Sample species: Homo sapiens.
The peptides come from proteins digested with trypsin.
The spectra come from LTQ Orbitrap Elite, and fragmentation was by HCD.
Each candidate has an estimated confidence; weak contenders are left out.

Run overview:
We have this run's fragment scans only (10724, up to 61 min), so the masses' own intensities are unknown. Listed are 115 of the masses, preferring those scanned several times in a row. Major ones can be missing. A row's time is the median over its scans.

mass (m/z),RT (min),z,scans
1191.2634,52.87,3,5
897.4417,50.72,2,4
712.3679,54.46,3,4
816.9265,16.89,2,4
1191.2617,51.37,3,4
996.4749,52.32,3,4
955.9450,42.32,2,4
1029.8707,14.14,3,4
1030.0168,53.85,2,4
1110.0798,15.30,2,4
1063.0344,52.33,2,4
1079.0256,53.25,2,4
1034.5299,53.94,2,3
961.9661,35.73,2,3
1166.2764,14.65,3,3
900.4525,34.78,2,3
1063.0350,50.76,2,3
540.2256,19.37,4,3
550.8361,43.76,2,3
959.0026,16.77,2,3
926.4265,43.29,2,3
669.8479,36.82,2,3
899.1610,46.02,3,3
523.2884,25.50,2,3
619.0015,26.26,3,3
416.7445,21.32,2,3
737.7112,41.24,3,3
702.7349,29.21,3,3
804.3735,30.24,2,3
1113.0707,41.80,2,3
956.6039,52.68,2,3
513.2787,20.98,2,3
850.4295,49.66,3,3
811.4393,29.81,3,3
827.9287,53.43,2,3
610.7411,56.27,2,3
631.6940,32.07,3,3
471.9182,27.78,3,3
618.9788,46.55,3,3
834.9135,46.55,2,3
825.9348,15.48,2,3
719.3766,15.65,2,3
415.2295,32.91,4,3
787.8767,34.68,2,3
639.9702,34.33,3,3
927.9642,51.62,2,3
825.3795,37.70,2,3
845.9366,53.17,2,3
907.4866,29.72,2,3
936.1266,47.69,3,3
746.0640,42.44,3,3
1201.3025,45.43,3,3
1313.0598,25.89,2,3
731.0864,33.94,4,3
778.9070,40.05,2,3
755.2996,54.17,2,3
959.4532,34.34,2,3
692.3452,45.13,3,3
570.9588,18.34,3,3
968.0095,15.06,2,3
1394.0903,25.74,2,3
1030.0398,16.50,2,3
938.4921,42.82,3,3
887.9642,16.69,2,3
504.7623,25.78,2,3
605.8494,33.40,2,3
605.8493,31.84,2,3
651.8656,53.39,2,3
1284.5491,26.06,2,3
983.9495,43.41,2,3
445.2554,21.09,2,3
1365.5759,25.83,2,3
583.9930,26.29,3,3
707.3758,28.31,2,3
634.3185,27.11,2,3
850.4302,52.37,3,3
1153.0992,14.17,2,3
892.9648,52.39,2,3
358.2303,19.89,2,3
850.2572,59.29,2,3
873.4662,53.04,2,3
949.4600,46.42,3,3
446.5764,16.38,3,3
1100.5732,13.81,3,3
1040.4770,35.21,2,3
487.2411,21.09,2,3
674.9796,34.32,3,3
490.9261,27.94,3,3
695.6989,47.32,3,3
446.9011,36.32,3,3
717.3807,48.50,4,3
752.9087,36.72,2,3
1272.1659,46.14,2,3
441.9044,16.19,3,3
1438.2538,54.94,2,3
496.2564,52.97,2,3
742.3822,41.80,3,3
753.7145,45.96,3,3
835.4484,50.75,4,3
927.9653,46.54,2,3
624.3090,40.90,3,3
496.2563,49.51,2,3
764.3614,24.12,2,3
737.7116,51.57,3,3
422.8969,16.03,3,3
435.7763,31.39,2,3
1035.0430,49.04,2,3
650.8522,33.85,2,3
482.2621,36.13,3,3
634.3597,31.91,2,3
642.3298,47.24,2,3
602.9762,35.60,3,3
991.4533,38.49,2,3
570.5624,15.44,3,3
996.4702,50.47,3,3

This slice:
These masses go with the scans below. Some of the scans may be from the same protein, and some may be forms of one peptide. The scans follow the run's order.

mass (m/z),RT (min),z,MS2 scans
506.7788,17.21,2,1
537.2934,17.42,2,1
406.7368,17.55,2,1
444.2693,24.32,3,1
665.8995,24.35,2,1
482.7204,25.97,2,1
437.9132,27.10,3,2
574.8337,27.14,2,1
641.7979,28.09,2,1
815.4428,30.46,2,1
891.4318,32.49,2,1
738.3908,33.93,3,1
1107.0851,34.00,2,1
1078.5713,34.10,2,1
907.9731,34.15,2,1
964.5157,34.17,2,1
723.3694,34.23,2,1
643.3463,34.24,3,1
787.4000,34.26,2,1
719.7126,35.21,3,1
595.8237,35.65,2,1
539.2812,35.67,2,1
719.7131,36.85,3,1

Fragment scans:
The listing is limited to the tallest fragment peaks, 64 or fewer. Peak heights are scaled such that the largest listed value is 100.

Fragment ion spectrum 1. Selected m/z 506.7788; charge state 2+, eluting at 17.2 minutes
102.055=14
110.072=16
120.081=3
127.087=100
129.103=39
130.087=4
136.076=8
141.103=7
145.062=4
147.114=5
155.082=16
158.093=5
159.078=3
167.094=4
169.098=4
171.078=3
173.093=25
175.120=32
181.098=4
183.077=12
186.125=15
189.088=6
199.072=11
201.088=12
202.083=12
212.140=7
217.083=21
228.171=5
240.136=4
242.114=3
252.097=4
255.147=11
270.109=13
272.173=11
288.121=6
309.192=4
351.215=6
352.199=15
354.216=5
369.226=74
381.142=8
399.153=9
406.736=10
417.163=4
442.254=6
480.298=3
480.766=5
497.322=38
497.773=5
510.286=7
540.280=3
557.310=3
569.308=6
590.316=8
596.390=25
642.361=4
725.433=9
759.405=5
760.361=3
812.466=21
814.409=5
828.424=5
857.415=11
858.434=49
Peak identities: 175.120 is y1+ | 272.173 is y2+ | 369.226 is y3+ | 497.322 is y4+ | 596.390 is y5+ | 725.433 is y6+ | 812.466 is y7+ | 406.736 is y7++ | 442.254 is y8++ | 201.088 is b2+ | 288.121 is b3+ | 417.163 is b4+ | 158.093 is y1-NH3+ | 255.147 is y2-NH3+ | 351.215 is y3-H2O+ | 352.199 is y3-NH3+ | 480.298 is y4-NH3+ | 354.216 is y6-H2O++ | 183.077 is b2-H2O+ | 270.109 is b3-H2O+ | 399.153 is b4-H2O+ | 102.055 is a1+ | 173.093 is a2+ | 497.773 is precursor-H2O++ | 159.078 is internal AS | 189.088 is internal SE-CO | 199.072 is internal SE-H2O | 217.083 is internal SE | 228.171 is internal VK
Sequences that fit:
- EASEVKPPR (confidence 99%)
Source protein: Lysine-specific histone demethylase 1A (KDM1A, O60341)

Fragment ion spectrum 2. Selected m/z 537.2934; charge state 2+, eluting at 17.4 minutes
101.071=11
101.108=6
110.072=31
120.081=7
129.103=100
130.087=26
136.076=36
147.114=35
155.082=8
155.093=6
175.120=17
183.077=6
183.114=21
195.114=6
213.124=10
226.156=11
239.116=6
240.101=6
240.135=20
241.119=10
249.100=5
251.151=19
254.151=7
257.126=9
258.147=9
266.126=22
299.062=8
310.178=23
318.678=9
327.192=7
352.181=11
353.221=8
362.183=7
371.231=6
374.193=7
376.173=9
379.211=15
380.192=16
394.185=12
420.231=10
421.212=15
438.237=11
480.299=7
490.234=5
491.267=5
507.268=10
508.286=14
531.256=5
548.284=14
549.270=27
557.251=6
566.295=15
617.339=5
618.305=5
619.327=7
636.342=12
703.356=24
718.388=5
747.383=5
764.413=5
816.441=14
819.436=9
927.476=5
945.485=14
Peak identities: 147.114 is y1+ | 310.178 is y2+ | 438.237 is y3+ | 566.295 is y4+ | 703.356 is y5+ | 352.181 is y5++ | 816.441 is y6+ | 945.485 is y7+ | 258.147 is b2+ | 371.231 is b3+ | 508.286 is b4+ | 318.678 is b5++ | 764.413 is b6+ | 927.476 is b7+ | 129.103 is y1-H2O+ | 130.087 is y1-NH3+ | 421.212 is y3-NH3+ | 548.284 is y4-H2O+ | 549.270 is y4-NH3+ | 240.135 is b2-H2O+ | 241.119 is b2-NH3+ | 353.221 is b3-H2O+ | 491.267 is b4-NH3+ | 619.327 is b5-NH3+ | 747.383 is b6-NH3+ | 374.193 is b6-NH3++ | 101.108 is a1+ | 480.299 is a4+ | 251.151 is internal LH | 257.126 is internal QQ | 266.126 is internal HQ | 362.183 is internal ELH-H2O | 379.211 is internal LHQ | 380.192 is internal ELH | 394.185 is internal HQQ | 507.268 is internal LHQQ | 557.251 is internal HQQY | 101.071 is immonium Q | 110.072 is immonium H | 136.076 is immonium Y
Sequences that fit:
- KELHQQYK (confidence 99%)
Source protein: Lysine-specific histone demethylase 1A (KDM1A, O60341)

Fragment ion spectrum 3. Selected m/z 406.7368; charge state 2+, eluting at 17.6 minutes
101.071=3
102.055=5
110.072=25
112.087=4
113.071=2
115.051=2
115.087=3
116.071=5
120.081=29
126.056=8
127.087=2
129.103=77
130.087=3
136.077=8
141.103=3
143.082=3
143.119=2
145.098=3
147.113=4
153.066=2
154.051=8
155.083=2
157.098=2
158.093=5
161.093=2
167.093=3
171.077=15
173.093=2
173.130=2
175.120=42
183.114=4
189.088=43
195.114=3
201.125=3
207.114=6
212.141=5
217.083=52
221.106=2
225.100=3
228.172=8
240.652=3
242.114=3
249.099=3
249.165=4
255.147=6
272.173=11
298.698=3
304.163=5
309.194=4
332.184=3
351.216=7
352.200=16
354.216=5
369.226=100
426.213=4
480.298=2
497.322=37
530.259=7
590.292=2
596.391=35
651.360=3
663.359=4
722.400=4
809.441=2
Compared with scan 1, this peptide measures about 200.08 Da lighter. Shared peaks include that scan's y1+, y2+, y3+, y4+ and y5+. Shifted by that mass: that scan's b4+ to 217.083 (b2+ here).
Peak identities: 175.120 is y1+ | 272.173 is y2+ | 369.226 is y3+ | 497.322 is y4+ | 249.165 is y4++ | 596.391 is y5+ | 298.698 is y5++ | 217.083 is b2+ | 158.093 is y1-NH3+ | 255.147 is y2-NH3+ | 351.216 is y3-H2O+ | 352.200 is y3-NH3+ | 480.298 is y4-NH3+ | 240.652 is y4-NH3++ | 354.216 is y6-H2O++ | 189.088 is a2+ | 195.114 is internal PP | 228.172 is internal VK | 102.055 is immonium E | 112.087 is immonium R-NH3
Sequences that fit:
- SEVKPPR (confidence 99%)
Source protein: Lysine-specific histone demethylase 1A (KDM1A, O60341)

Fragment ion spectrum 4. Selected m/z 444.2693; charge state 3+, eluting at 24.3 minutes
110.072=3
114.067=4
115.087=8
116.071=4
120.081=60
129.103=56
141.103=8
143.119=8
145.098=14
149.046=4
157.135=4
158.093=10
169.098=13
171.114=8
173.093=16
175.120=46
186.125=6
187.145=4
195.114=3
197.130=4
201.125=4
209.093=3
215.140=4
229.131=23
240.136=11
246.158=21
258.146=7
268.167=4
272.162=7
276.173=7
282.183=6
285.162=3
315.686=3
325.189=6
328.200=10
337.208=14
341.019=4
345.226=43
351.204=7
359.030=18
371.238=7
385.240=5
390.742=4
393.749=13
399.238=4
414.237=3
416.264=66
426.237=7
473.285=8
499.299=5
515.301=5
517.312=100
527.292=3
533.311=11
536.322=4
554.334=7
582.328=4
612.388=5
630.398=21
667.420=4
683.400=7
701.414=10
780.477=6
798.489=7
Peak identities: 175.120 is y1+ | 246.158 is y2+ | 345.226 is y3+ | 416.264 is y4+ | 517.312 is y5+ | 630.398 is y6+ | 798.489 is y8+ | 276.173 is b2+ | 533.311 is b4+ | 315.686 is b5++ | 351.204 is b6++ | 158.093 is y1-NH3+ | 229.131 is y2-NH3+ | 328.200 is y3-NH3+ | 399.238 is y4-NH3+ | 499.299 is y5-H2O+ | 612.388 is y6-H2O+ | 780.477 is y8-H2O+ | 390.742 is y8-H2O++ | 515.301 is b4-H2O+ | 141.103 is internal PA-CO | 143.119 is internal AV-CO | 145.098 is internal TA-CO | 169.098 is internal PA | 171.114 is internal AV | 173.093 is internal TA | 187.145 is internal LT-CO | 197.130 is internal LT-H2O | 215.140 is internal LT | 240.136 is internal KE-H2O | 258.146 is internal KE | 272.162 is internal TAV | 282.183 is internal PAL | 426.237 is internal KEPA | 120.081 is immonium F
Sequences that fit:
- FKKEPALTAVAR (confidence 98%)
Source protein: a variant or close relative of Interferon regulatory factor 2-binding protein 2 (IRF2BP2, Q7Z5L9)

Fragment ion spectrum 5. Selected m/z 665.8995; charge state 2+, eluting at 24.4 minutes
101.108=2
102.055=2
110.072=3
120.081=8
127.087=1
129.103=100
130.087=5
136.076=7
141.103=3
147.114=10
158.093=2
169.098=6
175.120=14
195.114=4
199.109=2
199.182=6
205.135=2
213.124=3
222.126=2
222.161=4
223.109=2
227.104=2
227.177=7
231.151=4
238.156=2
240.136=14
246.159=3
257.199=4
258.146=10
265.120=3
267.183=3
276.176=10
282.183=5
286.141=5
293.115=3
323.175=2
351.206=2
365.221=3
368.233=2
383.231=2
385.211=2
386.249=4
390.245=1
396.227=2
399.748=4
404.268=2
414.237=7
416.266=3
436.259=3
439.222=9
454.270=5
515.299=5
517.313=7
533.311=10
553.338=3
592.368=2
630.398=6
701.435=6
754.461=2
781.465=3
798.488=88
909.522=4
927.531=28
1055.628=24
The same neutral mass as scan 4, in a different charge state and at about the same time. Shared peaks include that scan's b4+, b6++, y1+, y2+, y4+, y5+, y6+ and y8+.
Peak identities: 175.120 is y1+ | 246.159 is y2+ | 416.266 is y4+ | 517.313 is y5+ | 630.398 is y6+ | 701.435 is y7+ | 798.488 is y8+ | 399.748 is y8++ | 927.531 is y9+ | 1055.628 is y10+ | 592.368 is y11++ | 276.176 is b2+ | 404.268 is b3+ | 533.311 is b4+ | 351.206 is b6++ | 158.093 is y1-NH3+ | 781.465 is y8-NH3+ | 909.522 is y9-H2O+ | 515.299 is b4-H2O+ | 141.103 is internal PA-CO | 169.098 is internal PA | 199.109 is internal EP-CO | 227.104 is internal EP | 240.136 is internal KE-H2O | 257.199 is internal KK | 258.146 is internal KE | 282.183 is internal PAL | 383.231 is internal PALT | 454.270 is internal PALTA | 553.338 is internal PALTAV | 101.108 is immonium K | 102.055 is immonium E | 120.081 is immonium F
Sequences that fit:
- FKKEPALTAVAR (confidence 99%)
Source protein: a variant or close relative of Interferon regulatory factor 2-binding protein 2 (IRF2BP2, Q7Z5L9)

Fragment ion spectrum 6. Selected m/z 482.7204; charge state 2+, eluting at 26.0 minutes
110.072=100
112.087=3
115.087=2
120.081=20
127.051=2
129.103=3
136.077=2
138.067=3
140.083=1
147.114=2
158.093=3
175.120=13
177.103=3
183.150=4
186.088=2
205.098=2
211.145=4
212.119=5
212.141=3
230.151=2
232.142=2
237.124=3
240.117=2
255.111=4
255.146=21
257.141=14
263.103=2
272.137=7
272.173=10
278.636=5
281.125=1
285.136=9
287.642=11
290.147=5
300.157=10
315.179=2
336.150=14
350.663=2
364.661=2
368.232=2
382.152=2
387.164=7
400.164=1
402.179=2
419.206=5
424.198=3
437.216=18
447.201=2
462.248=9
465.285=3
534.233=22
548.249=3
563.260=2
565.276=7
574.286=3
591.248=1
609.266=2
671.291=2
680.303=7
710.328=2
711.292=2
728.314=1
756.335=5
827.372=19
Peak identities: 175.120 is y1+ | 290.147 is y2+ | 272.137 is b2+ | 387.164 is b3+ | 158.093 is y1-NH3+ | 281.125 is y4-NH3++ | 255.111 is b2-NH3+ | 112.087 is immonium R-NH3
Sequences that fit:
- RDDKC[+57.0215]DR (confidence 80%)
Source protein: Scaffold attachment factor B1 (SAFB, Q15424), if the peptide is right

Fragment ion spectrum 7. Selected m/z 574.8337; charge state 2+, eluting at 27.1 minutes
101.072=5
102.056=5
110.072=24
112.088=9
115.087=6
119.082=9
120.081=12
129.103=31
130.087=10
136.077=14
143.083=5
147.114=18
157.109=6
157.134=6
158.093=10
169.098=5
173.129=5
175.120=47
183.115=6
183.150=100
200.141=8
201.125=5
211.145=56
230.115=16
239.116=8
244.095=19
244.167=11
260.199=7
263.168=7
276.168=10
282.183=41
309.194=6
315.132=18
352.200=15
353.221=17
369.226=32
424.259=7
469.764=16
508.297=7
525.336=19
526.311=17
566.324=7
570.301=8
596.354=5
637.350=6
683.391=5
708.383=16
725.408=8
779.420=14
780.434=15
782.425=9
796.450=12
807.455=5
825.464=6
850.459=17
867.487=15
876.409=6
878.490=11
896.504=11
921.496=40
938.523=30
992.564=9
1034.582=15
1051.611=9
Peak identities: 175.120 is y1+ | 369.226 is y3+ | 725.408 is y6+ | 796.450 is y7+ | 867.487 is y8+ | 938.523 is y9+ | 469.764 is y9++ | 1051.611 is y10+ | 526.311 is y10++ | 211.145 is b2+ | 282.183 is b3+ | 353.221 is b4+ | 424.259 is b5+ | 780.434 is b8+ | 157.109 is y1-H2O+ | 158.093 is y1-NH3+ | 352.200 is y3-NH3+ | 508.297 is y4-NH3+ | 637.350 is y5-NH3+ | 708.383 is y6-NH3+ | 779.420 is y7-NH3+ | 850.459 is y8-NH3+ | 921.496 is y9-NH3+ | 1034.582 is y10-NH3+ | 183.150 is a2+ | 566.324 is precursor-NH3++ | 115.087 is internal AA-CO | 143.083 is internal AA | 102.056 is immonium E | 112.088 is immonium R-NH3
Sequences that fit:
- PLAAAAERPPR (confidence 99%)
Source protein: Interferon regulatory factor 2-binding protein 2 (IRF2BP2, Q7Z5L9)

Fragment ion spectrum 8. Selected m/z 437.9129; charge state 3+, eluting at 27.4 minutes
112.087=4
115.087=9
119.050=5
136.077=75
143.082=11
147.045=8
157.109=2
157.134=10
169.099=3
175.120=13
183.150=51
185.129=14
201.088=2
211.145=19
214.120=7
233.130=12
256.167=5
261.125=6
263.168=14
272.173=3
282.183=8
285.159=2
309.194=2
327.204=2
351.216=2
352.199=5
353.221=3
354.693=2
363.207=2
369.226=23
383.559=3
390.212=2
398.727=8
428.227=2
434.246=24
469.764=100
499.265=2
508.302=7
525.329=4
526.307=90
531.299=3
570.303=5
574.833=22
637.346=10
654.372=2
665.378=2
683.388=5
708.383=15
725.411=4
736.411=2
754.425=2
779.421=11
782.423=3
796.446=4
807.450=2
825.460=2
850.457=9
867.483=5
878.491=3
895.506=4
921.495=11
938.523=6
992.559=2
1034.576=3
Against scan 7, the neutral mass is about 163.06 Da heavier. The peaks in common include that scan's y1+, y3+, y6+, y7+, y8+, y9+, y9++ and y10++.
Peak identities: 175.120 is y1+ | 272.173 is y2+ | 369.226 is y3+ | 525.329 is y4+ | 263.168 is y4++ | 654.372 is y5+ | 725.411 is y6+ | 363.207 is y6++ | 796.446 is y7+ | 398.727 is y7++ | 867.483 is y8+ | 434.246 is y8++ | 938.523 is y9+ | 469.764 is y9++ | 526.307 is y10++ | 574.833 is y11++ | 383.559 is y11+++ | 261.125 is b2+ | 157.109 is y1-H2O+ | 351.216 is y3-H2O+ | 352.199 is y3-NH3+ | 508.302 is y4-NH3+ | 637.346 is y5-NH3+ | 708.383 is y6-NH3+ | 354.693 is y6-NH3++ | 779.421 is y7-NH3+ | 390.212 is y7-NH3++ | 850.457 is y8-NH3+ | 921.495 is y9-NH3+ | 1034.576 is y10-NH3+ | 233.130 is a2+ | 115.087 is internal AA-CO | 143.082 is internal AA | 157.134 is internal LA-CO | 183.150 is internal PL-CO | 185.129 is internal LA | 201.088 is internal AE | 211.145 is internal PL | 214.120 is internal AAA | 256.167 is internal LAA | 282.183 is internal PLA | 285.159 is internal AAAA | 327.204 is internal LAAA | 353.221 is internal PLAA | 428.227 is internal AAER | 112.087 is immonium R-NH3 | 136.077 is immonium Y
Sequences that fit:
- YPLAAAAERPPR (confidence 99%)
Source protein: Interferon regulatory factor 2-binding protein 2 (IRF2BP2, Q7Z5L9)

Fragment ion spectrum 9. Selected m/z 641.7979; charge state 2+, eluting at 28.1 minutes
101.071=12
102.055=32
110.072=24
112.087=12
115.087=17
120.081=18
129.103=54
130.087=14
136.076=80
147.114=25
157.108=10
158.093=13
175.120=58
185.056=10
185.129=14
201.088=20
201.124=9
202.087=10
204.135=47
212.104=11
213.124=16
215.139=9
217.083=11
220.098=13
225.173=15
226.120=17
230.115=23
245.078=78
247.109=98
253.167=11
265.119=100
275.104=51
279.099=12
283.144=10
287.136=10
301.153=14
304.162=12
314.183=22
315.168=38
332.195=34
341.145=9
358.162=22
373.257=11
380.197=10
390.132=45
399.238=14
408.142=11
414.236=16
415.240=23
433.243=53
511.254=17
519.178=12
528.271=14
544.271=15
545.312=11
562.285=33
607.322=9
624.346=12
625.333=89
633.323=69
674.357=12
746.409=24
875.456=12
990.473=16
Peak identities: 147.114 is y1+ | 204.135 is y2+ | 332.195 is y3+ | 433.243 is y4+ | 562.285 is y5+ | 633.323 is y6+ | 746.409 is y7+ | 875.456 is y8+ | 990.473 is y9+ | 408.142 is b3+ | 129.103 is y1-H2O+ | 130.087 is y1-NH3+ | 314.183 is y3-H2O+ | 315.168 is y3-NH3+ | 544.271 is y5-H2O+ | 275.104 is b2-H2O+ | 390.132 is b3-H2O+ | 519.178 is b4-H2O+ | 102.055 is a1+ | 265.119 is a2+ | 185.129 is internal LA | 201.088 is internal AE | 212.104 is internal TQ-H2O | 217.083 is internal DE-CO | 230.115 is internal TQ | 245.078 is internal DE | 279.099 is internal YD | 287.136 is internal TQG | 358.162 is internal DEL | 101.071 is immonium Q | 136.076 is immonium Y
Sequences that fit:
- EYDELAETQGK (confidence 99%)
Source protein: Lysine-specific histone demethylase 1A (KDM1A, O60341)

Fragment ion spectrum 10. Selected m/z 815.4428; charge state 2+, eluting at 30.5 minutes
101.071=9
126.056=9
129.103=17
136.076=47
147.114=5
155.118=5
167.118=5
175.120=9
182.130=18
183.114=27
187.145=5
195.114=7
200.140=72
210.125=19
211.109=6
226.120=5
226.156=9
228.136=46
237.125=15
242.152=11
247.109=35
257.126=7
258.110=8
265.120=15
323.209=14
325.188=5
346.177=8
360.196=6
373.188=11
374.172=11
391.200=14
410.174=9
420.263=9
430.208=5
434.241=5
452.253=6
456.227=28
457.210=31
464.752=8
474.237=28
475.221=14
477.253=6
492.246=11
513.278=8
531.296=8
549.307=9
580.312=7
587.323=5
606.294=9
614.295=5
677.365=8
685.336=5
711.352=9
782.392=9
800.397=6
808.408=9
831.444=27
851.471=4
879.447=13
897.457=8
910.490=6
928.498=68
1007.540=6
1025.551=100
Peak identities: -
Sequences that fit: no reliable match

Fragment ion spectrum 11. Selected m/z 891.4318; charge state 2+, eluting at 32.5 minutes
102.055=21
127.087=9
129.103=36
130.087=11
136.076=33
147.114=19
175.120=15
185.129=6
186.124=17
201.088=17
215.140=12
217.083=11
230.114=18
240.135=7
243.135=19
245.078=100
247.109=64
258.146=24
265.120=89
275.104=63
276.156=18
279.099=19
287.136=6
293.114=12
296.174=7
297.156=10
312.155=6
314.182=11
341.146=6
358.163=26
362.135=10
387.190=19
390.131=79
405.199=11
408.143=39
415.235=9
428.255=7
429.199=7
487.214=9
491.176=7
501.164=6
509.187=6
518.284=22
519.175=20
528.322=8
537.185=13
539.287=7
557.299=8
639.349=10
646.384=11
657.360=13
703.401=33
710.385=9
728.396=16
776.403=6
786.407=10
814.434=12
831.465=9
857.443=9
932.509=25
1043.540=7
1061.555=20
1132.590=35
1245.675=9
Compared with scan 9, this peptide measures about 499.27 Da heavier. Recurring here: scan 9's b3+ and y1+. Moved by the same mass: that scan's y2+ to 703.401 (y6+ here), y3+ to 831.465 (y7+ here), y4+ to 932.509 (y8+ here), y5+ to 1061.555 (y9+ here), y6+ to 1132.590 (y10+ here).
Peak identities: 147.114 is y1+ | 276.156 is y2+ | 405.199 is y3+ | 518.284 is y4+ | 646.384 is y5+ | 703.401 is y6+ | 831.465 is y7+ | 932.509 is y8+ | 1061.555 is y9+ | 1132.590 is y10+ | 1245.675 is y11+ | 293.114 is b2+ | 408.143 is b3+ | 537.185 is b4+ | 129.103 is y1-H2O+ | 130.087 is y1-NH3+ | 258.146 is y2-H2O+ | 387.190 is y3-H2O+ | 814.434 is y7-NH3+ | 1043.540 is y9-H2O+ | 275.104 is b2-H2O+ | 390.131 is b3-H2O+ | 519.175 is b4-H2O+ | 102.055 is a1+ | 265.120 is a2+ | 509.187 is a4+ | 185.129 is internal LA | 186.124 is internal GK | 201.088 is internal AE | 215.140 is internal EL-CO | 217.083 is internal DE-CO | 230.114 is internal TQ | 243.135 is internal EL | 245.078 is internal DE | 279.099 is internal YD | 287.136 is internal TQG | 314.182 is internal QGK | 358.163 is internal DEL | 415.235 is internal TQGK | 428.255 is internal GKLE | 429.199 is internal DELA | 136.076 is immonium Y
Sequences that fit:
- EYDELAETQGKLEEK (confidence 99%)
Source protein: Lysine-specific histone demethylase 1A (KDM1A, O60341)

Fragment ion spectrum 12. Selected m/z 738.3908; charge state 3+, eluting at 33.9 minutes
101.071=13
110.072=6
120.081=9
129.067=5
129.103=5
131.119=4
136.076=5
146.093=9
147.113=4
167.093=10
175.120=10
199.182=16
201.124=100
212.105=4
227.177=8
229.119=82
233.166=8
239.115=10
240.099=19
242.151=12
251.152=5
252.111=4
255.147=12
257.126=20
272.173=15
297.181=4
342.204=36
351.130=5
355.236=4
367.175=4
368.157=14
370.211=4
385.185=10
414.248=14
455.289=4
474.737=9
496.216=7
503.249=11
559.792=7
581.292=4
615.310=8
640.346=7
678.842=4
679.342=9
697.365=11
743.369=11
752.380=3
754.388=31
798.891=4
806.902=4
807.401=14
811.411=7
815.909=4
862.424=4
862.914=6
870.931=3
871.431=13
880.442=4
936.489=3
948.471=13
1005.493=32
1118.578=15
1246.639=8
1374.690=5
Peak identities: 175.120 is y1+ | 272.173 is y2+ | 414.248 is y4+ | 640.346 is y6+ | 697.365 is y7+ | 754.388 is y8+ | 948.471 is y9+ | 474.737 is y9++ | 1005.493 is y10+ | 503.249 is y10++ | 1118.578 is y11+ | 559.792 is y11++ | 1246.639 is y12+ | 1374.690 is y13+ | 815.909 is y15++ | 936.489 is y17++ | 229.119 is b2+ | 342.204 is b3+ | 455.289 is b4+ | 255.147 is y2-NH3+ | 615.310 is y12-NH3++ | 678.842 is y13-H2O++ | 743.369 is y14-NH3++ | 806.902 is y15-H2O++ | 807.401 is y15-NH3++ | 870.931 is y16-H2O++ | 871.431 is y16-NH3++ | 201.124 is a2+ | 199.182 is internal IL-CO | 212.105 is internal GGP | 227.177 is internal IL | 242.151 is internal LQ | 252.111 is internal GH[+57.0215] | 257.126 is internal QQ | 355.236 is internal LLQ | 370.211 is internal LQQ | 385.185 is internal QQQ | 101.071 is immonium Q | 110.072 is immonium H
Sequences that fit:
- DILLQQQQQLGH[+57.0215]GGPEAAPR (confidence 50%)
- DILLQQQQQLGHGGPE[+57.0215]AAPR (confidence 20%)
Too few site-determining ions to place the modification firmly.
Source protein: Interferon regulatory factor 2-binding protein 2 (IRF2BP2, Q7Z5L9), if the peptide is right

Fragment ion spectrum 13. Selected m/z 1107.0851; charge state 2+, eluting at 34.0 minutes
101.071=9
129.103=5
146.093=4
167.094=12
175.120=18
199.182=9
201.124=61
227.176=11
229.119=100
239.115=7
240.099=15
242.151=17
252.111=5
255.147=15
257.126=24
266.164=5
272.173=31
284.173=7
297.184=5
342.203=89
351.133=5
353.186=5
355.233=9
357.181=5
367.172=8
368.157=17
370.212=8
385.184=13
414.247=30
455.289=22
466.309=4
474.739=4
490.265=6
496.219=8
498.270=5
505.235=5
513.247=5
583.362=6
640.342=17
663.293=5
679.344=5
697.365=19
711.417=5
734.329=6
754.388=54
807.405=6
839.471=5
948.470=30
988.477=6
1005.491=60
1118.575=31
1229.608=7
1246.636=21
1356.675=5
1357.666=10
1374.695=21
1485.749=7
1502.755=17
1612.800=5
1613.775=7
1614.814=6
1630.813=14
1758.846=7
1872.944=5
Peak identities: 175.120 is y1+ | 272.173 is y2+ | 414.247 is y4+ | 640.342 is y6+ | 697.365 is y7+ | 754.388 is y8+ | 948.470 is y9+ | 1005.491 is y10+ | 1118.575 is y11+ | 1246.636 is y12+ | 1374.695 is y13+ | 1502.755 is y14+ | 1630.813 is y15+ | 229.119 is b2+ | 342.203 is b3+ | 455.289 is b4+ | 839.471 is b7+ | 255.147 is y2-NH3+ | 1229.608 is y12-NH3+ | 1356.675 is y13-H2O+ | 1357.666 is y13-NH3+ | 1612.800 is y15-H2O+ | 1613.775 is y15-NH3+ | 201.124 is a2+ | 199.182 is internal IL-CO | 227.176 is internal IL | 242.151 is internal LQ | 252.111 is internal GH[+57.0215] | 257.126 is internal QQ | 355.233 is internal LLQ | 370.212 is internal LQQ | 385.184 is internal QQQ | 498.270 is internal LQQQ | 513.247 is internal QQQQ | 101.071 is immonium Q
Sequences that fit:
- DILLQQQQQLGH[+57.0215]GGPEAAPR (confidence 75%)
Source protein: Interferon regulatory factor 2-binding protein 2 (IRF2BP2, Q7Z5L9), if the peptide is right

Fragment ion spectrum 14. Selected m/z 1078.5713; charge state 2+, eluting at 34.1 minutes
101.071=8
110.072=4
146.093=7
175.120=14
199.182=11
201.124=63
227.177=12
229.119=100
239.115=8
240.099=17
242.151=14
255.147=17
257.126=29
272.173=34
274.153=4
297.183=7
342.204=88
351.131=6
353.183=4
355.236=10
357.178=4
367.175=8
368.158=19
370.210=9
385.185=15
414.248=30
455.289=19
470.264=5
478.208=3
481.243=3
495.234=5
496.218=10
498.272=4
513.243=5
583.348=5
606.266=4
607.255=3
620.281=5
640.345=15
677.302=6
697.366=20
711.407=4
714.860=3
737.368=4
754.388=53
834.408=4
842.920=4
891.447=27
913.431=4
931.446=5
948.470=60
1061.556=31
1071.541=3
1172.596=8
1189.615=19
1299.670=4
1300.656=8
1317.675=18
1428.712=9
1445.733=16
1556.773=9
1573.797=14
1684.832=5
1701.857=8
Peak identities: 175.120 is y1+ | 272.173 is y2+ | 414.248 is y4+ | 640.345 is y6+ | 697.366 is y7+ | 754.388 is y8+ | 891.447 is y9+ | 948.470 is y10+ | 1061.556 is y11+ | 1189.615 is y12+ | 1317.675 is y13+ | 1445.733 is y14+ | 1573.797 is y15+ | 1701.857 is y16+ | 229.119 is b2+ | 342.204 is b3+ | 455.289 is b4+ | 583.348 is b5+ | 711.407 is b6+ | 255.147 is y2-NH3+ | 737.368 is y8-NH3+ | 931.446 is y10-NH3+ | 1172.596 is y12-NH3+ | 1299.670 is y13-H2O+ | 1300.656 is y13-NH3+ | 1428.712 is y14-NH3+ | 714.860 is y14-NH3++ | 1556.773 is y15-NH3+ | 1684.832 is y16-NH3+ | 842.920 is y16-NH3++ | 201.124 is a2+ | 199.182 is internal IL-CO | 227.177 is internal IL | 242.151 is internal LQ | 257.126 is internal QQ | 355.236 is internal LLQ | 370.210 is internal LQQ | 385.185 is internal QQQ | 498.272 is internal LQQQ | 513.243 is internal QQQQ | 101.071 is immonium Q | 110.072 is immonium H
Sequences that fit:
- DILLQQQQQLGHGGPEAAPR (confidence 99%)
Source protein: Interferon regulatory factor 2-binding protein 2 (IRF2BP2, Q7Z5L9)

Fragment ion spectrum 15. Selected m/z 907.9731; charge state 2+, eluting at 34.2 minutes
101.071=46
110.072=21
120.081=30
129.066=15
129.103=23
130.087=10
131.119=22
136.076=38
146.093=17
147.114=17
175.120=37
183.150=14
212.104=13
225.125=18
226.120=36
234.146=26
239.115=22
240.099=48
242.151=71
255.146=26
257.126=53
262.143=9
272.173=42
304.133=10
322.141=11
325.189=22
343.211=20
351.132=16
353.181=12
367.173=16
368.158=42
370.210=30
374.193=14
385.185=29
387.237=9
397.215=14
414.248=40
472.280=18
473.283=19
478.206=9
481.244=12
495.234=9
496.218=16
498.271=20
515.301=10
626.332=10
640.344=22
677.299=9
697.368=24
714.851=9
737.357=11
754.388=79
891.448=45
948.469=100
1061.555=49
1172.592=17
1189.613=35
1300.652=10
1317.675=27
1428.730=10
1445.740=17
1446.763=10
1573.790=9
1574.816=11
Compared with scan 14, the neutral mass is about 341.20 Da lighter. Shared peaks include scan 14's y6+, y7+, y9+, y10+, y12+, y13+, y14+ and y15+. Moved by the same mass: that scan's b5+ to 242.151 (b2+ here), b6+ to 370.210 (b3+ here).
Peak identities: 175.120 is y1+ | 272.173 is y2+ | 343.211 is y3+ | 414.248 is y4+ | 640.344 is y6+ | 697.368 is y7+ | 891.448 is y9+ | 948.469 is y10+ | 1189.613 is y12+ | 1317.675 is y13+ | 1445.740 is y14+ | 1573.790 is y15+ | 242.151 is b2+ | 370.210 is b3+ | 498.271 is b4+ | 626.332 is b5+ | 754.388 is b6+ | 1061.555 is b9+ | 255.146 is y2-NH3+ | 1172.592 is y12-NH3+ | 1300.652 is y13-NH3+ | 714.851 is y14-NH3++ | 225.125 is b2-NH3+ | 353.181 is b3-NH3+ | 481.244 is b4-NH3+ | 737.357 is b6-NH3+ | 212.104 is internal GGP | 257.126 is internal QQ | 385.185 is internal QQQ | 101.071 is immonium Q | 110.072 is immonium H
Sequences that fit:
- LQQQQQLGHGGPEAAPR (confidence 99%)
Source protein: Interferon regulatory factor 2-binding protein 2 (IRF2BP2, Q7Z5L9)

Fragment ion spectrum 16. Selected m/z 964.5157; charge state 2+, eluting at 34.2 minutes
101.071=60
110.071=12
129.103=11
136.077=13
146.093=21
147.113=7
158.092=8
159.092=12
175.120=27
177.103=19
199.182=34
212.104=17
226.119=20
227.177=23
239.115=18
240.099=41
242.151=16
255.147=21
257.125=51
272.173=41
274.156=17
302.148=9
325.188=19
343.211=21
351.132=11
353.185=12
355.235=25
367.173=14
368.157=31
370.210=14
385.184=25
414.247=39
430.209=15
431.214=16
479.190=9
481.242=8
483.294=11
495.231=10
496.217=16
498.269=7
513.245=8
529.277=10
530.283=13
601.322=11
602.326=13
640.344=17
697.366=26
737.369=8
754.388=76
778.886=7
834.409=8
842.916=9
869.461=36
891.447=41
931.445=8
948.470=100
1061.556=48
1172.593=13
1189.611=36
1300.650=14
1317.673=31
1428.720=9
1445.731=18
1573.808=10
Against scan 15, the neutral mass is about 113.09 Da heavier. The peaks in common include that scan's y4+, y6+, y7+, y9+, y10+, y12+, y13+ and y14+. Shifted by that mass: scan 15's b2+ to 355.235 (b3+ here), b3+ to 483.294 (b4+ here).
Peak identities: 175.120 is y1+ | 272.173 is y2+ | 343.211 is y3+ | 414.247 is y4+ | 640.344 is y6+ | 697.366 is y7+ | 754.388 is y8+ | 891.447 is y9+ | 948.470 is y10+ | 1061.556 is y11+ | 1189.611 is y12+ | 1317.673 is y13+ | 1445.731 is y14+ | 227.177 is b2+ | 355.235 is b3+ | 483.294 is b4+ | 158.092 is y1-NH3+ | 255.147 is y2-NH3+ | 931.445 is y10-NH3+ | 1172.593 is y12-NH3+ | 1300.650 is y13-NH3+ | 778.886 is y15-NH3++ | 842.916 is y16-NH3++ | 199.182 is a2+ | 212.104 is internal GGP | 242.151 is internal LQ | 257.125 is internal QQ | 370.210 is internal LQQ | 385.184 is internal QQQ | 498.269 is internal LQQQ | 513.245 is internal QQQQ | 101.071 is immonium Q | 110.071 is immonium H
Sequences that fit:
- LLQQQQQLGHGGPEAAPR (confidence 99%)
Source protein: Interferon regulatory factor 2-binding protein 2 (IRF2BP2, Q7Z5L9)

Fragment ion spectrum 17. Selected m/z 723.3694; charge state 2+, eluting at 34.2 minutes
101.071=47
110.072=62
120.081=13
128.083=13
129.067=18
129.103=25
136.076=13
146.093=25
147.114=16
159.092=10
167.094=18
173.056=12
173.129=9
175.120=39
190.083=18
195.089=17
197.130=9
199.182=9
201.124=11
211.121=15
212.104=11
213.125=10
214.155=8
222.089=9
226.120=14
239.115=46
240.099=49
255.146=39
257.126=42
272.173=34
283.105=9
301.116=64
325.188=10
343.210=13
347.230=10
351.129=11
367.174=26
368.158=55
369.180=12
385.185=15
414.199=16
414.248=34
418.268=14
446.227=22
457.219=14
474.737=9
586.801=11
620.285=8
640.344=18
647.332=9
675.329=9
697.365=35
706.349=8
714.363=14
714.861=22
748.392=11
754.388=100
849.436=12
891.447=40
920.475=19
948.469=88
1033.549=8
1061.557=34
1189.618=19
Compared with scan 15, the neutral mass is about 369.21 Da lighter. The peaks in common include that scan's y2+, y3+, y4+, y6+, y7+, y9+, y10+ and y12+. Moved by the same mass: scan 15's b5+ to 257.126 (b2+ here), b6+ to 385.185 (b3+ here).
Peak identities: 175.120 is y1+ | 272.173 is y2+ | 343.210 is y3+ | 414.248 is y4+ | 640.344 is y6+ | 697.365 is y7+ | 754.388 is y8+ | 891.447 is y9+ | 446.227 is y9++ | 948.469 is y10+ | 474.737 is y10++ | 1061.557 is y11+ | 1189.618 is y12+ | 257.126 is b2+ | 385.185 is b3+ | 255.146 is y2-NH3+ | 369.180 is y8-NH3++ | 586.801 is y12-NH3++ | 239.115 is b2-H2O+ | 240.099 is b2-NH3+ | 367.174 is b3-H2O+ | 368.158 is b3-NH3+ | 675.329 is b6-NH3+ | 101.071 is a1+ | 714.363 is precursor-H2O++ | 714.861 is precursor-NH3++ | 167.094 is internal GH-CO | 195.089 is internal GH | 212.104 is internal GGP | 110.072 is immonium H
Sequences that fit:
- QQQLGHGGPEAAPR (confidence 99%)
Source protein: Interferon regulatory factor 2-binding protein 2 (IRF2BP2, Q7Z5L9)

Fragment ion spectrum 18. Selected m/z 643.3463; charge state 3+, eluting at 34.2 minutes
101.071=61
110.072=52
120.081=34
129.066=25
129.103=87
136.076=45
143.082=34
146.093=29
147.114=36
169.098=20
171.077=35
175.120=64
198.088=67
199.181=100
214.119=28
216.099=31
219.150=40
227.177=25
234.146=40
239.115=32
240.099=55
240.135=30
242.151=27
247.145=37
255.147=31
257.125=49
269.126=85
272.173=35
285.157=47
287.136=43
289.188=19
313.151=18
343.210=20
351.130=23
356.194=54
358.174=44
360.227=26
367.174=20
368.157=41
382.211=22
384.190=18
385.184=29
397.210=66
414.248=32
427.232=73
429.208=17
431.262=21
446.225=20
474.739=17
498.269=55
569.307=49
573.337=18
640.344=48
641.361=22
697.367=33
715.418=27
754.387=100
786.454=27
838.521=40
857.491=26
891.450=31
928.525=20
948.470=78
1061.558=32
Same neutral mass as scan 16, at another charge and at about the same time. The peaks in common include scan 16's y3+, y4+, y6+, y7+, y8+, y9+, y10+ and y11+.
Peak identities: 175.120 is y1+ | 272.173 is y2+ | 343.210 is y3+ | 414.248 is y4+ | 640.344 is y6+ | 697.367 is y7+ | 754.387 is y8+ | 891.450 is y9+ | 446.225 is y9++ | 948.470 is y10+ | 474.739 is y10++ | 1061.558 is y11+ | 227.177 is b2+ | 255.147 is y2-NH3+ | 199.181 is a2+ | 240.135 is internal AAP | 385.184 is internal QQQ | 427.232 is internal QQLG | 498.269 is internal LQQQ | 101.071 is immonium Q | 110.072 is immonium H
Sequences that fit:
- LLQQQQQLGHGGPEAAPR (confidence 99%)
Source protein: Interferon regulatory factor 2-binding protein 2 (IRF2BP2, Q7Z5L9)

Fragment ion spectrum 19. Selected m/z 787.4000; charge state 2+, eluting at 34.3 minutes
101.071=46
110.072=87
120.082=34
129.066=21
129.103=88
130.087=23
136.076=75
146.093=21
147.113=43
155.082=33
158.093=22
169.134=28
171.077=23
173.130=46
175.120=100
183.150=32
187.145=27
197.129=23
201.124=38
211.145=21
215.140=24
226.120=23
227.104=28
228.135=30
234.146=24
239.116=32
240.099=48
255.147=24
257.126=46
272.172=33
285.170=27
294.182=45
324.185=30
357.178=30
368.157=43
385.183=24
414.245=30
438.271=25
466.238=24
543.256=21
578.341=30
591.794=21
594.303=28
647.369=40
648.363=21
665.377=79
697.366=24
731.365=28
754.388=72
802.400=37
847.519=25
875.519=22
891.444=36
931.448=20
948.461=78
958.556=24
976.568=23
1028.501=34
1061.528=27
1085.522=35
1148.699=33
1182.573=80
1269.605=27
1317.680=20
Against scan 17, this peptide measures about 128.06 Da heavier. Recurring here: that scan's b3+, y1+, y2+, y4+, y7+, y8+, y9+ and y10+. Moved by the same mass: that scan's y12+ to 1317.680 (y13+ here).
Peak identities: 175.120 is y1+ | 272.172 is y2+ | 414.245 is y4+ | 697.366 is y7+ | 754.388 is y8+ | 891.444 is y9+ | 948.461 is y10+ | 1317.680 is y13+ | 257.126 is b2+ | 385.183 is b3+ | 158.093 is y1-NH3+ | 255.147 is y2-NH3+ | 931.448 is y10-NH3+ | 239.116 is b2-H2O+ | 240.099 is b2-NH3+ | 368.157 is b3-NH3+ | 802.400 is b7-H2O+ | 101.071 is a1+ | 110.072 is immonium H
Sequences that fit:
- QQQQLGHGGPEAAPR (confidence 99%)
Source protein: Interferon regulatory factor 2-binding protein 2 (IRF2BP2, Q7Z5L9)

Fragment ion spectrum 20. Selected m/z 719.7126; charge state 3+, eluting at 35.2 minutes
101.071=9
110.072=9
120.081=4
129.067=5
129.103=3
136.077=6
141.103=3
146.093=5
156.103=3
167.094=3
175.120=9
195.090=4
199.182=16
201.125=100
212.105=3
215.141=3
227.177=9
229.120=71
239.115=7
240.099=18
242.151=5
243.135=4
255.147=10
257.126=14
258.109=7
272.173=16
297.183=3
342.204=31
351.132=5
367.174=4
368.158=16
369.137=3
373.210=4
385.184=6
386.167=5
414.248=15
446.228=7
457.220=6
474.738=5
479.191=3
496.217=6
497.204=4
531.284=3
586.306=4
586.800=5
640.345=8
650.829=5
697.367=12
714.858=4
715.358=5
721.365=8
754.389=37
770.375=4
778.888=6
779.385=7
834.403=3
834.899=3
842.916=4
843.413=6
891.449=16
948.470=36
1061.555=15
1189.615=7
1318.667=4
Peak identities: 175.120 is y1+ | 272.173 is y2+ | 414.248 is y4+ | 640.345 is y6+ | 697.367 is y7+ | 754.389 is y8+ | 891.449 is y9+ | 446.228 is y9++ | 948.470 is y10+ | 474.738 is y10++ | 1061.555 is y11+ | 531.284 is y11++ | 1189.615 is y12+ | 1318.667 is y13+ | 229.120 is b2+ | 342.204 is b3+ | 255.147 is y2-NH3+ | 586.306 is y12-H2O++ | 586.800 is y12-NH3++ | 650.829 is y13-H2O++ | 714.858 is y14-H2O++ | 778.888 is y15-H2O++ | 779.385 is y15-NH3++ | 842.916 is y16-H2O++ | 843.413 is y16-NH3++ | 201.125 is a2+ | 167.094 is internal GH-CO | 195.090 is internal GH | 199.182 is internal IL-CO | 212.105 is internal GGP | 227.177 is internal IL | 242.151 is internal LQ | 257.126 is internal QQ | 258.109 is internal QQ[+0.9840] | 385.184 is internal QQQ | 386.167 is internal QQQ[+0.9840] | 101.071 is immonium Q | 110.072 is immonium H | 715.358 is y14-H2O++ isotope
Sequences that fit:
- DILLQQQQ[+0.9840]QLGHGGPEAAPR (confidence 50%)
- DILLQQ[+0.9840]QQQLGHGGPEAAPR (confidence 15%)
- DILLQ[+0.9840]QQQQLGHGGPEAAPR (confidence 10%)
- DILLQQQ[+0.9840]QQLGHGGPEAAPR (confidence 10%)
Too few site-determining ions to place the modification firmly.
Source protein: Interferon regulatory factor 2-binding protein 2 (IRF2BP2, Q7Z5L9)

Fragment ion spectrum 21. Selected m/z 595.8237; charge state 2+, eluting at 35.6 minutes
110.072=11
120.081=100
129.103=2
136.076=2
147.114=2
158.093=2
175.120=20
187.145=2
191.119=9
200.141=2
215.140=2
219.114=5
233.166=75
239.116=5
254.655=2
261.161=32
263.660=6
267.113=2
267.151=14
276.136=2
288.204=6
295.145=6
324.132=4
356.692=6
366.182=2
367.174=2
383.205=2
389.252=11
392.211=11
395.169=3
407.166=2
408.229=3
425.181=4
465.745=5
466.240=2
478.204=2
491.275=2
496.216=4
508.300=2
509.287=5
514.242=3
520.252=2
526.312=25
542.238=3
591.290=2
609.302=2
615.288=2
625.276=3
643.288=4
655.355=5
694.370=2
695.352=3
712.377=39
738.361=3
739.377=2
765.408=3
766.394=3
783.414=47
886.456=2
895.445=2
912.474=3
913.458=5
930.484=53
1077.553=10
Peak identities: 175.120 is y1+ | 288.204 is y2+ | 389.252 is y3+ | 526.312 is y4+ | 655.355 is y5+ | 712.377 is y6+ | 356.692 is y6++ | 783.414 is y7+ | 392.211 is y7++ | 930.484 is y8+ | 465.745 is y8++ | 1077.553 is y9+ | 261.161 is b2+ | 408.229 is b3+ | 158.093 is y1-NH3+ | 508.300 is y4-H2O+ | 509.287 is y4-NH3+ | 694.370 is y6-H2O+ | 695.352 is y6-NH3+ | 765.408 is y7-H2O+ | 766.394 is y7-NH3+ | 383.205 is y7-H2O++ | 912.474 is y8-H2O+ | 913.458 is y8-NH3+ | 233.166 is a2+ | 187.145 is internal TI-CO | 191.119 is internal FA-CO | 215.140 is internal TI | 219.114 is internal FA | 239.116 is internal HT | 267.151 is internal FF-CO | 276.136 is internal FAG | 295.145 is internal FF | 324.132 is internal GEH | 366.182 is internal FFA | 395.169 is internal AGEH | 425.181 is internal GEHT | 110.072 is immonium H | 120.081 is immonium F
Sequences that fit:
- LFFAGEHTIR (confidence 99%)
Source protein: Lysine-specific histone demethylase 1A (KDM1A, O60341)

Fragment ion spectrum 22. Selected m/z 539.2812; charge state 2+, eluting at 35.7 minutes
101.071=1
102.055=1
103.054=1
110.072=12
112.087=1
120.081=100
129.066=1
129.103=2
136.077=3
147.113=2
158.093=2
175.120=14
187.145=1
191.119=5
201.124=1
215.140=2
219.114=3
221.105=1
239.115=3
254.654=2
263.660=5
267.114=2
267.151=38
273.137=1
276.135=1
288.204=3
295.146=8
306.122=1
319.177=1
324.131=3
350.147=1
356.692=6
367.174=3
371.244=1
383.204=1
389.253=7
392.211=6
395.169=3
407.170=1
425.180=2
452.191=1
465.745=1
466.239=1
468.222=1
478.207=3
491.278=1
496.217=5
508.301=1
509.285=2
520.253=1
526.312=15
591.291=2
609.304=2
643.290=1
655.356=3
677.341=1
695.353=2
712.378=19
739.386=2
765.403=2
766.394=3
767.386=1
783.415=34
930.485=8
Relative to scan 21, this peptide measures about 113.09 Da lighter. The peaks in common include scan 21's y4+, y5+, y6+, y6++, y7+, y7++, y8+ and y8++. Moved by the same mass: scan 21's b3+ to 295.146 (b2+ here).
Peak identities: 175.120 is y1+ | 288.204 is y2+ | 389.253 is y3+ | 526.312 is y4+ | 263.660 is y4++ | 655.356 is y5+ | 712.378 is y6+ | 356.692 is y6++ | 783.415 is y7+ | 392.211 is y7++ | 930.485 is y8+ | 465.745 is y8++ | 295.146 is b2+ | 158.093 is y1-NH3+ | 371.244 is y3-H2O+ | 508.301 is y4-H2O+ | 509.285 is y4-NH3+ | 254.654 is y4-H2O++ | 319.177 is y5-H2O++ | 695.353 is y6-NH3+ | 765.403 is y7-H2O+ | 766.394 is y7-NH3+ | 383.204 is y7-H2O++ | 267.151 is a2+ | 101.071 is internal AG-CO | 129.066 is internal AG | 187.145 is internal TI-CO | 191.119 is internal FA-CO | 215.140 is internal TI | 219.114 is internal FA | 221.105 is internal HT-H2O | 239.115 is internal HT | 276.135 is internal FAG | 306.122 is internal GEH-H2O | 324.131 is internal GEH | 395.169 is internal AGEH | 425.180 is internal GEHT | 102.055 is immonium E | 110.072 is immonium H | 112.087 is immonium R-NH3 | 120.081 is immonium F
Sequences that fit:
- FFAGEHTIR (confidence 99%)
Source protein: Lysine-specific histone demethylase 1A (KDM1A, O60341)

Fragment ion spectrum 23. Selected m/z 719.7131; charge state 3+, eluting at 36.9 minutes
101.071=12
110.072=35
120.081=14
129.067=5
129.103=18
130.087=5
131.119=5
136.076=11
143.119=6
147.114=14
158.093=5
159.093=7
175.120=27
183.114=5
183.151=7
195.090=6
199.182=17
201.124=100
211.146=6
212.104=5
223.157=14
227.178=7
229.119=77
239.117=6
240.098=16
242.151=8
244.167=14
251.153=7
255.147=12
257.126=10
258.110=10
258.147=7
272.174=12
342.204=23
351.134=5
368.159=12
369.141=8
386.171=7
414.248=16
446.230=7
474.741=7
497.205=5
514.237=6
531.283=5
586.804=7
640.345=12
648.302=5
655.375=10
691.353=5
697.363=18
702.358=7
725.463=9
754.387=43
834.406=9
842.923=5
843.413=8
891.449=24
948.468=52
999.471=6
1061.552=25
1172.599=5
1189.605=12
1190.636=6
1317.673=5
Peak identities: 175.120 is y1+ | 272.174 is y2+ | 414.248 is y4+ | 640.345 is y6+ | 697.363 is y7+ | 754.387 is y8+ | 891.449 is y9+ | 446.230 is y9++ | 948.468 is y10+ | 474.741 is y10++ | 1061.552 is y11+ | 531.283 is y11++ | 1189.605 is y12+ | 1317.673 is y13+ | 229.119 is b2+ | 342.204 is b3+ | 158.093 is y1-NH3+ | 255.147 is y2-NH3+ | 842.923 is y16-NH3++ | 201.124 is a2+ | 195.090 is internal GH | 199.182 is internal IL-CO | 212.104 is internal GGP | 227.178 is internal IL | 242.151 is internal LQ | 257.126 is internal QQ | 101.071 is immonium Q | 110.072 is immonium H
Sequences that fit:
- DILLQQQQQLGHGGPEAAPR selected as M+1 (confidence 25%)
- DILLQ[+0.9840]QQQQLGHGGPEAAPR (confidence 20%)
- DILLQQ[+0.9840]QQQLGHGGPEAAPR (confidence 20%)
- DILLQQQ[+0.9840]QQLGHGGPEAAPR (confidence 15%)
Source protein: Interferon regulatory factor 2-binding protein 2 (IRF2BP2, Q7Z5L9)

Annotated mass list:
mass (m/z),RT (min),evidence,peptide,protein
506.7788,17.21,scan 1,EASEVKPPR,KDM1A
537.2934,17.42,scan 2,KELHQQYK,KDM1A
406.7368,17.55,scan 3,SEVKPPR,KDM1A
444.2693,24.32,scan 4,FKKEPALTAVAR,a variant or close relative of IRF2BP2
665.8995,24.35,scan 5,FKKEPALTAVAR,a variant or close relative of IRF2BP2
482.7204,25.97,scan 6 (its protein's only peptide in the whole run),RDDKC[+57.0215]DR (uncertain),"SAFB, if the peptide is right (rests on one peptide)"
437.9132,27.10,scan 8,YPLAAAAERPPR,IRF2BP2
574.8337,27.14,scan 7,PLAAAAERPPR,IRF2BP2
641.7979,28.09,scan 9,EYDELAETQGK,KDM1A
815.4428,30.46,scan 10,unknown,-
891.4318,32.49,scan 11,EYDELAETQGKLEEK,KDM1A
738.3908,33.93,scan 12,DILLQQQQQLGH[+57.0215]GGPEAAPR (uncertain),"IRF2BP2, if the peptide is right"
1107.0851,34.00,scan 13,DILLQQQQQLGH[+57.0215]GGPEAAPR (uncertain),"IRF2BP2, if the peptide is right"
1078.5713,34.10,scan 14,DILLQQQQQLGHGGPEAAPR,IRF2BP2
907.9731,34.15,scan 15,LQQQQQLGHGGPEAAPR,IRF2BP2
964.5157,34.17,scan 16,LLQQQQQLGHGGPEAAPR,IRF2BP2
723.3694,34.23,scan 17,QQQLGHGGPEAAPR,IRF2BP2
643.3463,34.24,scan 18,LLQQQQQLGHGGPEAAPR,IRF2BP2
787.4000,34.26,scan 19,QQQQLGHGGPEAAPR,IRF2BP2
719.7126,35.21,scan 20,DILLQQQQ[+0.9840]QLGHGGPEAAPR (site uncertain),IRF2BP2
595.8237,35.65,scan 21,LFFAGEHTIR,KDM1A
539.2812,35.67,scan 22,FFAGEHTIR,KDM1A
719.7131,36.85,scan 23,DILLQQQQQLGHGGPEAAPR selected as M+1 (modification uncertain),IRF2BP2

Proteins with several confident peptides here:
- Scans 1, 2, 3, 9, 11, 21 and 22: 7 peptides of Lysine-specific histone demethylase 1A (KDM1A, O60341). These scans cover residues 456-472, 493-507 and 796-805 of its 852 residues.
- Scans 4, 5, 7, 8, 14, 15, 16, 17, 18, 19, 20 and 23: 8 peptides of Interferon regulatory factor 2-binding protein 2 (IRF2BP2, Q7Z5L9) or of its close relatives. Scans 12 and 13 may belong here too.